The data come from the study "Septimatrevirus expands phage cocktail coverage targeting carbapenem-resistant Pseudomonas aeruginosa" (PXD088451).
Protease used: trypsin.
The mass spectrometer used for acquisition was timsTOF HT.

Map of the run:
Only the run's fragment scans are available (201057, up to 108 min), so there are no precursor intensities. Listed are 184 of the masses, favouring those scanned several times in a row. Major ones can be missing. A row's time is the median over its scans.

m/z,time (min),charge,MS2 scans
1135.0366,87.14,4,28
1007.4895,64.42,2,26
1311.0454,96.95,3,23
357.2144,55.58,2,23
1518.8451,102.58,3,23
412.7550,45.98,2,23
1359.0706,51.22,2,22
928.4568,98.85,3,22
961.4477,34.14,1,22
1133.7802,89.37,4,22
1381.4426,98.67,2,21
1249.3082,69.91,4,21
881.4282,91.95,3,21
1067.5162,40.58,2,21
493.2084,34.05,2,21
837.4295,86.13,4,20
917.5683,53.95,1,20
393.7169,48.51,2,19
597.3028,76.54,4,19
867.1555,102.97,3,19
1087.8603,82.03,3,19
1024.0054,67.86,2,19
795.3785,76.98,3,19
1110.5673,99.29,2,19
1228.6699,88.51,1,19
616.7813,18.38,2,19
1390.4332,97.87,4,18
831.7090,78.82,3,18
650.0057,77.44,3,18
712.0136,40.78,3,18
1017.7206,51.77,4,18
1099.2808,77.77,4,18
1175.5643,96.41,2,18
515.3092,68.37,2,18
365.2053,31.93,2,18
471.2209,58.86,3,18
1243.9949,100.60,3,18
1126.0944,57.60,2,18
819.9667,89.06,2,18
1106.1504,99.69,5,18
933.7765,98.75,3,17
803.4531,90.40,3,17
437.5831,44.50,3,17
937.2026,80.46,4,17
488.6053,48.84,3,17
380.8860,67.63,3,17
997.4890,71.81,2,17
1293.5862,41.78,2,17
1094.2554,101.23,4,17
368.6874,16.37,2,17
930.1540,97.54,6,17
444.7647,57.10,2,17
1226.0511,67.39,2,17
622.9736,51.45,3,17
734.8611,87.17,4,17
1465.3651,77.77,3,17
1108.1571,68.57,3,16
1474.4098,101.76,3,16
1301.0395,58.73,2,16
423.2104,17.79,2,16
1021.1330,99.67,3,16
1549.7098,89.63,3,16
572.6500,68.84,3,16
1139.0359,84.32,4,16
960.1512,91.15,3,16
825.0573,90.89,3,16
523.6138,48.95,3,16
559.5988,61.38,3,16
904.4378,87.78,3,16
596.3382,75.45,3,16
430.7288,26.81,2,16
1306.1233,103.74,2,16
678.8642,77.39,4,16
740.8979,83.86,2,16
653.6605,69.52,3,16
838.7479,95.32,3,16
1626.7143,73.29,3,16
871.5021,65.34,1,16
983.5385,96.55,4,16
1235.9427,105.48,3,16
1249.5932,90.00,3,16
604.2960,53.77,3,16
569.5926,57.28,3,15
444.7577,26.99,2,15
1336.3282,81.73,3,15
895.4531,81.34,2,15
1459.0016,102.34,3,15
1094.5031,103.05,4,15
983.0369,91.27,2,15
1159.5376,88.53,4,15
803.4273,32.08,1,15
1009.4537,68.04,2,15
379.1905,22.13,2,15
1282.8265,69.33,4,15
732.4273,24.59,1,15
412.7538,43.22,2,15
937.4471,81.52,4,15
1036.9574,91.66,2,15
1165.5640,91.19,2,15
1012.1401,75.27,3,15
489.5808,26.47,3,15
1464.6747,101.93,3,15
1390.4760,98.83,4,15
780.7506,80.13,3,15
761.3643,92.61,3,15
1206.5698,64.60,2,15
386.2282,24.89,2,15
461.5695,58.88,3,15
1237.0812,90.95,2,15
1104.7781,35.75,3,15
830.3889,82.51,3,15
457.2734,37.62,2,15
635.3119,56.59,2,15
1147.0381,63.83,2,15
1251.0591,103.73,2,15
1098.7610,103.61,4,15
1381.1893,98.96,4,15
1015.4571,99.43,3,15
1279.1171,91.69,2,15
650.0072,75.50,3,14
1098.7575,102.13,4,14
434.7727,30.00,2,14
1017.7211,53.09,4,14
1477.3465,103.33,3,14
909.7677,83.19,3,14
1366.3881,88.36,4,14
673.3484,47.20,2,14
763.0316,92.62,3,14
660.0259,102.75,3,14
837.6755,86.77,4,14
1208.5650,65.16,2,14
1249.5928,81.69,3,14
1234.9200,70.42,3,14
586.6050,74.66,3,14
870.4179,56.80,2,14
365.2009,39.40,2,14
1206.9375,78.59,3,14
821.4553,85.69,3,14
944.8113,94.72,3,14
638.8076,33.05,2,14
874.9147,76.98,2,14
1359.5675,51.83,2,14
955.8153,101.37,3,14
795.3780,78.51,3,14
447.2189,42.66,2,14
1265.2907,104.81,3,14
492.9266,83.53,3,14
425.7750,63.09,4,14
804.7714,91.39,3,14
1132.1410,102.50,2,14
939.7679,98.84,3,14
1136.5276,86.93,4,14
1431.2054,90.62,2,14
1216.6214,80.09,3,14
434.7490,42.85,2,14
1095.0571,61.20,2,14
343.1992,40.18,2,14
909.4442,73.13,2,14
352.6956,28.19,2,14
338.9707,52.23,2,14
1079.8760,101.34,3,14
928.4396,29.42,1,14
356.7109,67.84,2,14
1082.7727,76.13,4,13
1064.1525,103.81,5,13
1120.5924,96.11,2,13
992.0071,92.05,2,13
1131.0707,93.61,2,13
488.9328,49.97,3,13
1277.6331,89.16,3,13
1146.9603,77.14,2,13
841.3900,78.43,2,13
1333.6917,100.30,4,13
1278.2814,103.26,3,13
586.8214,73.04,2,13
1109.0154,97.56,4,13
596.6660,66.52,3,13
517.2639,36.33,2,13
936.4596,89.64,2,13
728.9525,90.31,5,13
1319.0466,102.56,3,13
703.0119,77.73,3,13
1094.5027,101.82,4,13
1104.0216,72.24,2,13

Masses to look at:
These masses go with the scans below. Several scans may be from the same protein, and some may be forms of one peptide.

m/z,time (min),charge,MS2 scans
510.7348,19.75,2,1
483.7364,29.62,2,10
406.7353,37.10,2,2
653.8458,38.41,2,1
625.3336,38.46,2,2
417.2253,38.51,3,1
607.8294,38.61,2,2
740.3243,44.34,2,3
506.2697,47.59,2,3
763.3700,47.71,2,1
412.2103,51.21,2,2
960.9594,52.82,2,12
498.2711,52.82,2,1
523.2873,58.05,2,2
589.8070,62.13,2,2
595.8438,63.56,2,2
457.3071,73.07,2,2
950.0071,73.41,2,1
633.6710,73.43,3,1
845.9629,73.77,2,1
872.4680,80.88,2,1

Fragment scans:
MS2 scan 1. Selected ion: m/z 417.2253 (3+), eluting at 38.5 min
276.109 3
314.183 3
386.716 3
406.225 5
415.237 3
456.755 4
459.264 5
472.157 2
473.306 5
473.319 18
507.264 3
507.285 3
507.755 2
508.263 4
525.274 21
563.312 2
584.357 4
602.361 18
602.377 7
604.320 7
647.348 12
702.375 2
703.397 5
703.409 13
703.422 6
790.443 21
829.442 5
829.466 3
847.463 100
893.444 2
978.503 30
Putative peptide: SIAMGSTEGLKR
Probability correct: 99%
Interpreted peaks: 386.716 -> y7-H2O++, 473.319 -> y4+, 525.274 -> y10++, 584.357 -> y5-H2O+, 602.361 -> y5+, 703.409 -> y6+, 790.443 -> y7+, 847.463 -> y8+, 978.503 -> y9+

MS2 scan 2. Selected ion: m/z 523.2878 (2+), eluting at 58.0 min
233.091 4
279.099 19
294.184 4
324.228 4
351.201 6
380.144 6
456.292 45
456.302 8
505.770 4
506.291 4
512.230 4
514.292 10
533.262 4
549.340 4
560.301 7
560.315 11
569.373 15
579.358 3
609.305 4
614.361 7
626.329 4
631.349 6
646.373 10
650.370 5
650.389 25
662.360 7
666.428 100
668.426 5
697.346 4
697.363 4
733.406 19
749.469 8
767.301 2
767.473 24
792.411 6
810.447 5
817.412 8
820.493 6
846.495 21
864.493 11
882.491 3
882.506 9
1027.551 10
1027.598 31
Putative peptide: YDTPLPLAR
Probability correct: 99%
Interpreted peaks: 279.099 -> b2+, 324.228 -> int(LPL), 380.144 -> b3+, 456.292 -> y4+, 569.373 -> y5+, 666.428 -> y6+, 749.469 -> y7-H2O+, 767.473 -> y7+, 864.493 -> y8-H2O+, 882.506 -> y8+

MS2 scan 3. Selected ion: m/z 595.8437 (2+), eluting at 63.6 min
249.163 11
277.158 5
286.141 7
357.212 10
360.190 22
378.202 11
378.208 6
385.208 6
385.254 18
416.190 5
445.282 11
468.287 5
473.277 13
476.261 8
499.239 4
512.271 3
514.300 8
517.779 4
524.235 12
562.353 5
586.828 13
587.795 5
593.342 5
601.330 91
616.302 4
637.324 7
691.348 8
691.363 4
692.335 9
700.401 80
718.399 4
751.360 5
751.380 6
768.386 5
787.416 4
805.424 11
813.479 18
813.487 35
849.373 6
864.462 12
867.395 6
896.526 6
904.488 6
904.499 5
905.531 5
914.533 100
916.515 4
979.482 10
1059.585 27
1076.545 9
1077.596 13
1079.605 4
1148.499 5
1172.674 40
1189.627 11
Putative peptide: IYTLVSEPLR
Probability correct: 99%
Interpreted peaks: 249.163 -> a2+, 277.158 -> b2+, 360.190 -> b3-H2O+, 378.202 -> b3+, 385.254 -> y3+, 473.277 -> b4-H2O+, 514.300 -> y4+, 601.330 -> y5+, 700.401 -> y6+, 813.479 -> y7+, 896.526 -> y8-H2O+, 914.533 -> y8+, 1059.585 -> y9-H2O+, 1077.596 -> y9+

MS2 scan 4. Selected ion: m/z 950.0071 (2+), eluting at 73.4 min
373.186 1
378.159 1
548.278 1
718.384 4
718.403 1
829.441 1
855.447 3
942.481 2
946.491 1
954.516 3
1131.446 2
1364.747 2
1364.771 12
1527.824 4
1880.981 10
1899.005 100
Putative peptide: ELEYPLTVVHGLANSTR
Probability correct: 90%
Interpreted peaks: 548.278 -> y5+, 718.384 -> y7+, 855.447 -> y8+, 954.516 -> y9+, 1364.771 -> y13+, 1527.824 -> y14+, 1899.005 -> precursor+

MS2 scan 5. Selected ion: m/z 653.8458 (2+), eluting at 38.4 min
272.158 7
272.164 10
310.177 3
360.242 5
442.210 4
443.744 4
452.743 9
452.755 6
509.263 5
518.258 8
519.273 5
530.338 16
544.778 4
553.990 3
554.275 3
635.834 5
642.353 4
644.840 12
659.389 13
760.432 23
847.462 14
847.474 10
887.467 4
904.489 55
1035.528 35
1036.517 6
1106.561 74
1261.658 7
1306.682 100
Relative to scan 1, this peptide measures about 57.02 Da heavier. Shifted by that mass: scan 1's y4+ to 530.338, y5+ to 659.389, y6+ to 760.432, y7+ to 847.462, y8+ to 904.489.
Putative peptide: SIAMGSTEGLK(+57.02)R
Probability correct: 70%
Interpreted peaks: 272.158 -> b3+, 360.242 -> y2+, 442.210 -> b5-H2O+, 443.744 -> y8-H2O++, 452.743 -> y8++, 509.263 -> y9-H2O++, 518.258 -> y9++, 530.338 -> y4+, 544.778 -> y10-H2O++, 642.353 -> y5-NH3+, 644.840 -> precursor-H2O++, 659.389 -> y5+, 760.432 -> y6+, 847.462 -> y7+, 887.467 -> y8-NH3+, 904.489 -> y8+, 1035.528 -> y9+, 1106.561 -> y10+, 1306.682 -> precursor+

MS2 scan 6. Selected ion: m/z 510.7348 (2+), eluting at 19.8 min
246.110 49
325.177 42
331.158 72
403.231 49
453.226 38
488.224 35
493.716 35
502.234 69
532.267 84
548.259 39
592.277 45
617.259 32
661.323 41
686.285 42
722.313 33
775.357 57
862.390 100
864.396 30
Putative peptide: SASNEEVER
Probability correct: 99%
Interpreted peaks: 246.110 -> b3+, 331.158 -> y5++, 403.231 -> y3+, 532.267 -> y4+, 661.323 -> y5+, 775.357 -> y6+, 862.390 -> y7+

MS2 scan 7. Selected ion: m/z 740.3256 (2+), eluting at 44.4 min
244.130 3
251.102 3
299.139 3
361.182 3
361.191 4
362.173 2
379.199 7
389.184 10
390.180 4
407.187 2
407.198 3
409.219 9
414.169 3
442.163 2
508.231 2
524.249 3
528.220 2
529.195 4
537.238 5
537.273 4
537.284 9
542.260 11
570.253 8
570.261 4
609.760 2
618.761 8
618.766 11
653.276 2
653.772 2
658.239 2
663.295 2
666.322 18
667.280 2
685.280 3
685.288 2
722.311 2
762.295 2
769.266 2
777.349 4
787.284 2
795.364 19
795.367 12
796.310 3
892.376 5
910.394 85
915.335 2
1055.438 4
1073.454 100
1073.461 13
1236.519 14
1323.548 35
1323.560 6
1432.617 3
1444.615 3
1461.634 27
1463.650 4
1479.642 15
Putative peptide: GVSYYDEEQYAR
Probability correct: 99%
Interpreted peaks: 244.130 -> b3+, 251.102 -> int(SY), 379.199 -> a4+, 389.184 -> b4-H2O+, 407.198 -> b4+, 409.219 -> y3+, 414.169 -> int(SYY), 442.163 -> int(YYD), 528.220 -> y8-H2O++, 529.195 -> int(SYYD), 537.238 -> y8++, 537.273 -> y4+, 542.260 -> a5+, 570.253 -> b5+, 609.760 -> y9-H2O++, 618.761 -> y9++, 653.276 -> y10-H2O++, 653.772 -> y10-NH3++, 666.322 -> y5+, 667.280 -> b6-H2O+, 685.280 -> b6+, 777.349 -> y6-H2O+, 795.364 -> y6+, 796.310 -> b7-H2O+, 892.376 -> y7-H2O+, 910.394 -> y7+, 1055.438 -> y8-H2O+, 1073.454 -> y8+, 1236.519 -> y9+, 1323.548 -> y10+, 1479.642 -> precursor+

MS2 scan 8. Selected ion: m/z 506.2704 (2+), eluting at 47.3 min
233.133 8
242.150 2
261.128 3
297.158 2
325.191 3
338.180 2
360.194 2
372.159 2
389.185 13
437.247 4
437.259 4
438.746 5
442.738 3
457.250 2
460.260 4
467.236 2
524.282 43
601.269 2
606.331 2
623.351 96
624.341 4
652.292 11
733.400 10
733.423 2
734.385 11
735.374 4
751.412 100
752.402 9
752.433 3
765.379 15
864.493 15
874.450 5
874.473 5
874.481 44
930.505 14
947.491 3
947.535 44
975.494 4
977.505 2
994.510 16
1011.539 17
Putative peptide: M(+15.99)LQVSVYR
Probability correct: 99%
Interpreted peaks: 233.133 -> a2+, 242.150 -> int(LQ), 261.128 -> b2+, 338.180 -> y2+, 372.159 -> b3-NH3+, 389.185 -> b3+, 437.247 -> y3+, 524.282 -> y4+, 606.331 -> y5-NH3+, 623.351 -> y5+, 733.400 -> y6-H2O+, 734.385 -> y6-NH3+, 751.412 -> y6+, 864.493 -> y7+

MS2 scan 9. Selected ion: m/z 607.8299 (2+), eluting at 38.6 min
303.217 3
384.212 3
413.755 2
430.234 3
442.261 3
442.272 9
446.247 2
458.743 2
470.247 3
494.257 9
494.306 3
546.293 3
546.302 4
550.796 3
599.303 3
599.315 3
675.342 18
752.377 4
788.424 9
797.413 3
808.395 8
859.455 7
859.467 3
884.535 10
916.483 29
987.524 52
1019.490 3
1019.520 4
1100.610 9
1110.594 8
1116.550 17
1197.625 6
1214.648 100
Putative peptide: NLAGALEQDKR
Probability correct: 99%
Interpreted peaks: 303.217 -> y2+, 430.234 -> y7++, 458.743 -> y8++, 494.257 -> y9++, 546.302 -> y4+, 550.796 -> y10++, 599.315 -> precursor-NH3++, 675.342 -> y5+, 788.424 -> y6+, 797.413 -> b8+, 859.467 -> y7+, 916.483 -> y8+, 987.524 -> y9+, 1100.610 -> y10+, 1214.648 -> precursor+

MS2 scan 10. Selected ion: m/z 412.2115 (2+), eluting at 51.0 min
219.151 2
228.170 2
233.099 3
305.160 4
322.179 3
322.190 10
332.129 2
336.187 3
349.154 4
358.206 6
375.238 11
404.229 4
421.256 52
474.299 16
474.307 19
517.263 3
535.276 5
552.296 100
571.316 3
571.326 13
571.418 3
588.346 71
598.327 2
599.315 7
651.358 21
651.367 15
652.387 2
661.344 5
Putative peptide: GDVMVFR
Probability correct: 99%
Interpreted peaks: 305.160 -> y2-NH3+, 322.190 -> y2+, 404.229 -> y3-NH3+, 421.256 -> y3+, 535.276 -> y4-NH3+, 552.296 -> y4+, 651.367 -> y5+

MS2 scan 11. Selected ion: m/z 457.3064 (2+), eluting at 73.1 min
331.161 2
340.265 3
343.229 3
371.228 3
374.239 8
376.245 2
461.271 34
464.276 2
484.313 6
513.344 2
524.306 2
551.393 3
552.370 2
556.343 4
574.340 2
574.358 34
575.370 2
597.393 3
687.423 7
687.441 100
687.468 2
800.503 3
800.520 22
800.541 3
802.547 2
Putative peptide: LLLLSGIGK
Probability correct: 99%
Interpreted peaks: 340.265 -> b3+, 371.228 -> int(LLSG), 374.239 -> y4+, 461.271 -> y5+, 556.343 -> y6-H2O+, 574.358 -> y6+, 597.393 -> b6+, 687.441 -> y7+, 800.520 -> y8+

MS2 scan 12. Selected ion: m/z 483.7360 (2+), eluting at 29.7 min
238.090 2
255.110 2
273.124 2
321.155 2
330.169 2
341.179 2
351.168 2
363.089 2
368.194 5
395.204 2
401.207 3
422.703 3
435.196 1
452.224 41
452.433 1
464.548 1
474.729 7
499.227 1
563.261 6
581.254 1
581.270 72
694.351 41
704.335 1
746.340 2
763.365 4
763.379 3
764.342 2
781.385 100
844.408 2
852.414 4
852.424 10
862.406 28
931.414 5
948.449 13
Putative peptide: NASIEGGYR
Probability correct: 99%
Interpreted peaks: 255.110 -> b3-H2O+, 273.124 -> b3+, 321.155 -> y2-NH3+, 330.169 -> int(SIE), 368.194 -> b4-H2O+, 395.204 -> y3+, 435.196 -> y4-NH3+, 452.224 -> y4+, 474.729 -> precursor-H2O++, 563.261 -> y5-H2O+, 581.270 -> y5+, 694.351 -> y6+, 763.379 -> y7-H2O+, 781.385 -> y7+, 852.424 -> y8+

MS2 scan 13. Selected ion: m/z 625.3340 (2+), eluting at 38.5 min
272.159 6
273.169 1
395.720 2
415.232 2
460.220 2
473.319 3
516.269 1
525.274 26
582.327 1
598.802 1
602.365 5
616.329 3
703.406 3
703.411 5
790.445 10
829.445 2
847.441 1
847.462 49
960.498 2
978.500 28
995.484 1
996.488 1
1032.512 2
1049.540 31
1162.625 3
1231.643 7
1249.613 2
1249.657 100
The same neutral mass as scan 1, in a different charge state and at about the same time. Recurring here: that scan's y4+, y5+, y6+, y7+, y8+, y9+ and y10++.
Putative peptide: SIAMGSTEGLKR
Probability correct: 99%
Interpreted peaks: 272.159 -> b3+, 395.720 -> y7++, 415.232 -> y8-H2O++, 460.220 -> b5+, 473.319 -> y4+, 516.269 -> y10-H2O++, 525.274 -> y10++, 602.365 -> y5+, 616.329 -> precursor-H2O++, 703.411 -> y6+, 790.445 -> y7+, 829.445 -> y8-H2O+, 847.462 -> y8+, 960.498 -> y9-H2O+, 978.500 -> y9+, 1032.512 -> y10-NH3+, 1049.540 -> y10+, 1162.625 -> y11+, 1249.657 -> precursor+

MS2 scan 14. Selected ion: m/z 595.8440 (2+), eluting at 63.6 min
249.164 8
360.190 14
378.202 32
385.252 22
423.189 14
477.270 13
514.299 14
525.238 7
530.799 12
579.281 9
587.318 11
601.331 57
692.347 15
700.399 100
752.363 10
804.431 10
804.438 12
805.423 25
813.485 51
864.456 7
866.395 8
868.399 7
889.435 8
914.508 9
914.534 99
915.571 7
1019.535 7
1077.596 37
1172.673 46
The same precursor as scan 3 and at about the same time. Recurring here: scan 3's b3+, y3+, y4+, y5+, y6+, y7+, y8+ and y9+.
Putative peptide: IYTLVSEPLR
Probability correct: 99%
Interpreted peaks: 360.190 -> b3-H2O+, 378.202 -> b3+, 385.252 -> y3+, 477.270 -> int(YTLV), 514.299 -> y4+, 601.331 -> y5+, 700.399 -> y6+, 813.485 -> y7+, 914.534 -> y8+, 1077.596 -> y9+

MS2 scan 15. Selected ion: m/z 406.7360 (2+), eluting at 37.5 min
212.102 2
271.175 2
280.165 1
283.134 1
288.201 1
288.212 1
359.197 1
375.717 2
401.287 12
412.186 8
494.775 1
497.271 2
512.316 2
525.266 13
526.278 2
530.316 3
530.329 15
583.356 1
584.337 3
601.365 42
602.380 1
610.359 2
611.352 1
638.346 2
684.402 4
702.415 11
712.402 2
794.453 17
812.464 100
Putative peptide: QT(-18.01)AELLR
Probability correct: 80%
Interpreted peaks: 212.102 -> b2+, 271.175 -> y2-NH3+, 288.201 -> y2+, 401.287 -> y3+, 412.186 -> b4+, 497.271 -> a5+, 512.316 -> y4-H2O+, 525.266 -> b5+, 530.329 -> y4+, 583.356 -> y5-H2O+, 584.337 -> y5-NH3+, 601.365 -> y5+, 638.346 -> b6+, 684.402 -> y6+, 812.464 -> precursor+

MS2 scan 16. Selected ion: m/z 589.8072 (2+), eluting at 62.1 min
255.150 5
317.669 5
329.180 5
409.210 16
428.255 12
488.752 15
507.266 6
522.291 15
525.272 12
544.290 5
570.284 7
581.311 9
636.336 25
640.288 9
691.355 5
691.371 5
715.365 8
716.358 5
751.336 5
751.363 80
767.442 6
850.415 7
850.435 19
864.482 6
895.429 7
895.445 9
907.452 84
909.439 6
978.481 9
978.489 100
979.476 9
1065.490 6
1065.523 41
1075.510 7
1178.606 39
Putative peptide: LSAGVDNLFDK
Probability correct: 99%
Interpreted peaks: 329.180 -> b4+, 409.210 -> y3+, 428.255 -> b5+, 522.291 -> y4+, 525.272 -> b6-H2O+, 636.336 -> y5+, 640.288 -> b7-NH3+, 751.363 -> y6+, 850.435 -> y7+, 907.452 -> y8+, 978.489 -> y9+, 1065.523 -> y10+, 1178.606 -> precursor+

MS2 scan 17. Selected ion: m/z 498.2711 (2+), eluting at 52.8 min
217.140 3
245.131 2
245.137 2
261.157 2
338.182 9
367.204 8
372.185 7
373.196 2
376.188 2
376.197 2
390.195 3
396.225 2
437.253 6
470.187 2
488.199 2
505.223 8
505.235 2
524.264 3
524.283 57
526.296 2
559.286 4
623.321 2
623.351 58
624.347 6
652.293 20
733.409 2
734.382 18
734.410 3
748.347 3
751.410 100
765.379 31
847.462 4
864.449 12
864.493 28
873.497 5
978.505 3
Against scan 8, this peptide measures about 16.00 Da lighter. The peaks in common include that scan's y2+, y3+, y4+, y5+, y6+ and y7+. Shifted by that mass: that scan's b2+ to 245.131.
Putative peptide: MLQVSVYR
Probability correct: 99%
Interpreted peaks: 217.140 -> a2+, 245.131 -> b2+, 338.182 -> y2+, 367.204 -> y6-H2O++, 437.253 -> y3+, 524.283 -> y4+, 559.286 -> b5+, 623.351 -> y5+, 734.382 -> y6-NH3+, 751.410 -> y6+, 847.462 -> y7-NH3+, 864.493 -> y7+

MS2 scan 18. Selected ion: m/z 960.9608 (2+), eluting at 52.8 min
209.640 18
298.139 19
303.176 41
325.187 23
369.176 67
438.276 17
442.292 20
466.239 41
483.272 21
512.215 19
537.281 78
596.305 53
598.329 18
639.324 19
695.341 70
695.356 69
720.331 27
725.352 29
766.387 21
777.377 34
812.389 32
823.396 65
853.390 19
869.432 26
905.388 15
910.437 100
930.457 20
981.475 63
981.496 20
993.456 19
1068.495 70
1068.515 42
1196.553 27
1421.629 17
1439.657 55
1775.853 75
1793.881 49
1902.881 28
Putative peptide: unassigned

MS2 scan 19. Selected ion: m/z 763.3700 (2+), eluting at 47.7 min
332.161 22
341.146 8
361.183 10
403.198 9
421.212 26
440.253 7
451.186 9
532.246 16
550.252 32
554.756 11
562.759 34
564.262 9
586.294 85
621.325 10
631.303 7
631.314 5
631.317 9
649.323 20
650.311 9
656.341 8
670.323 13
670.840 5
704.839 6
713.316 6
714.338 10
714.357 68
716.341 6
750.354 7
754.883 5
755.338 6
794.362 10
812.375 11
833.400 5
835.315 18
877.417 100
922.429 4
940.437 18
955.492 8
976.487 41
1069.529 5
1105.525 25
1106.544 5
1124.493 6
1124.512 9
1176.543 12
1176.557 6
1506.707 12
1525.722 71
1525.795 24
Putative peptide: VSYAEVYQPQADR
Probability correct: 99%
Interpreted peaks: 332.161 -> b3-H2O+, 361.183 -> y3+, 403.198 -> b4-H2O+, 421.212 -> b4+, 451.186 -> int(SYAE), 532.246 -> b5-H2O+, 550.252 -> b5+, 586.294 -> y5+, 621.325 -> a6+, 631.314 -> b6-H2O+, 649.323 -> b6+, 670.323 -> y11++, 704.839 -> y12-H2O++, 714.357 -> y6+, 794.362 -> b7-H2O+, 812.375 -> b7+, 877.417 -> y7+, 922.429 -> b8-H2O+, 940.437 -> b8+, 976.487 -> y8+, 1105.525 -> y9+, 1176.557 -> y10+, 1525.722 -> precursor+

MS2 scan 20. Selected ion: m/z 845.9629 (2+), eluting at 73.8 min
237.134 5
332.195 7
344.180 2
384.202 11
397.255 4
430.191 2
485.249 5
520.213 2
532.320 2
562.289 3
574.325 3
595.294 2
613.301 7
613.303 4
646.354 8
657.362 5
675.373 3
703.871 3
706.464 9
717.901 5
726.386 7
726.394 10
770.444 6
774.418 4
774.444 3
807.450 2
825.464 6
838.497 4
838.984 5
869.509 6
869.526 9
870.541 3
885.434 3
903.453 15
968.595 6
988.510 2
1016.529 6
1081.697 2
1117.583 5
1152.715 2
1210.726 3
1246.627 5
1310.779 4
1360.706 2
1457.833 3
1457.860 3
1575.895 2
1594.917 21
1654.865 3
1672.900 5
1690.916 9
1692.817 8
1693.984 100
Putative peptide: AFILETIEQNGGTVAK
Probability correct: 99%
Source protein: Uncharacterized protein (PSV3_00129, A0AAF0AM75, Pseudomonas phage PSV3)
Interpreted peaks: 332.195 -> b3+, 574.325 -> b5+, 646.354 -> y7+, 657.362 -> b6-H2O+, 675.373 -> b6+, 770.444 -> b7-H2O+, 774.418 -> y8+, 885.434 -> y9-H2O+, 903.453 -> y9+, 1016.529 -> y10+, 1117.583 -> y11+, 1246.627 -> y12+

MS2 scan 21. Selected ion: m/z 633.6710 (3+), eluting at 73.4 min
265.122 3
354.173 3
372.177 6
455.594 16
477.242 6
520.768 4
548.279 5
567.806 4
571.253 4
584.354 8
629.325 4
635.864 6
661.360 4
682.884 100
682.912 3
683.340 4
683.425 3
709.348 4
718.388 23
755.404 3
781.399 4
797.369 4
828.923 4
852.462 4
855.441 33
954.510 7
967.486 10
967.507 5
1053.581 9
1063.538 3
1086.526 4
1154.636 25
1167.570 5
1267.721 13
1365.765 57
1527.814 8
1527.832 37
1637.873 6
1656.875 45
The same neutral mass as scan 4, at another charge and at about the same time. Shared peaks include scan 4's y5+, y7+, y8+, y9+ and y14+.
Putative peptide: ELEYPLTVVHGLANSTR
Probability correct: 99%
Interpreted peaks: 354.173 -> b3-H2O+, 372.177 -> b3+, 477.242 -> y4+, 548.279 -> y5+, 661.360 -> y6+, 682.884 -> y13++, 718.388 -> y7+, 755.404 -> y14-H2O++, 855.441 -> y8+, 954.510 -> y9+, 1053.581 -> y10+, 1154.636 -> y11+, 1267.721 -> y12+, 1527.832 -> y14+, 1656.875 -> y15+

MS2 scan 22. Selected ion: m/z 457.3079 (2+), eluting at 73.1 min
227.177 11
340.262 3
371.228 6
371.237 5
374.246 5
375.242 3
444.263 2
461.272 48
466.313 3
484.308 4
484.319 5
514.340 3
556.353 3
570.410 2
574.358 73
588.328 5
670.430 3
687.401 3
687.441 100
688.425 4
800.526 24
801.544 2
The same precursor as scan 11 and at about the same time. Recurring here: scan 11's b3+, y4+, y5+, y6+, y7+ and y8+.
Putative peptide: LLLLSGIGK
Probability correct: 99%
Interpreted peaks: 227.177 -> b2+, 340.262 -> b3+, 371.228 -> int(LLSG), 374.246 -> y4+, 461.272 -> y5+, 556.353 -> y6-H2O+, 574.358 -> y6+, 687.441 -> y7+, 800.526 -> y8+

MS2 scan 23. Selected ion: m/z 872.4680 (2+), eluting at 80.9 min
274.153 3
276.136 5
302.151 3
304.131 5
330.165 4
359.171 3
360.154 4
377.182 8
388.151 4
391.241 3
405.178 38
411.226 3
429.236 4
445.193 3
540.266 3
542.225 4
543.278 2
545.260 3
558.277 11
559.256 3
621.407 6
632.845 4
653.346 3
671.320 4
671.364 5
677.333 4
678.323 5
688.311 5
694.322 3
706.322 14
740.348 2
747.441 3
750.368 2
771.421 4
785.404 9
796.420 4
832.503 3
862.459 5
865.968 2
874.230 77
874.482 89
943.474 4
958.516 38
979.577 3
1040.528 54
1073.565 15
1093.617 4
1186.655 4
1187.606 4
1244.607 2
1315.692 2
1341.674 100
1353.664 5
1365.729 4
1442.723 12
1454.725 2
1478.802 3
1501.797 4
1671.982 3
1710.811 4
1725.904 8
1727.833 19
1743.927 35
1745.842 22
Putative peptide: IESVELNPDLSGVLMK
Probability correct: 90%
Interpreted peaks: 330.165 -> b3+, 391.241 -> y3+, 411.226 -> b4-H2O+, 429.236 -> b4+, 540.266 -> b5-H2O+, 558.277 -> b5+, 653.346 -> b6-H2O+, 671.364 -> b6+, 747.441 -> y7+, 785.404 -> b7+, 862.459 -> y8+, 1073.565 -> y10+, 1186.655 -> y11+, 1315.692 -> y12+, 1501.797 -> y14+, 1743.927 -> precursor+

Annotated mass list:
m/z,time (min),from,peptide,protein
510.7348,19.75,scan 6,SASNEEVER,-
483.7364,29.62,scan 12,NASIEGGYR,-
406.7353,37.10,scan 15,QT(-18.01)AELLR (uncertain),-
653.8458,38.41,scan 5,SIAMGSTEGLK(+57.02)R (uncertain),-
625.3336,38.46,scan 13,SIAMGSTEGLKR,-
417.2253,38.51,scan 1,SIAMGSTEGLKR,-
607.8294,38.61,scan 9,NLAGALEQDKR,-
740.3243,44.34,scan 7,GVSYYDEEQYAR,-
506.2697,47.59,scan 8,M(+15.99)LQVSVYR,-
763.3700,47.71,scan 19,VSYAEVYQPQADR,-
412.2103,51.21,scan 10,GDVMVFR,-
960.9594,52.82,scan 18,no label,-
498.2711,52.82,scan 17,MLQVSVYR,-
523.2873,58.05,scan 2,YDTPLPLAR,-
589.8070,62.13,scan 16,LSAGVDNLFDK,-
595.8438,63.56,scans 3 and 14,IYTLVSEPLR,-
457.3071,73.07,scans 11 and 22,LLLLSGIGK,-
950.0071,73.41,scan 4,ELEYPLTVVHGLANSTR,-
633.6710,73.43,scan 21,ELEYPLTVVHGLANSTR,-
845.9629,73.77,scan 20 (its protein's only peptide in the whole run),AFILETIEQNGGTVAK,Uncharacterized protein (A0AAF0AM75) (rests on one peptide)
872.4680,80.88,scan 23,IESVELNPDLSGVLMK,-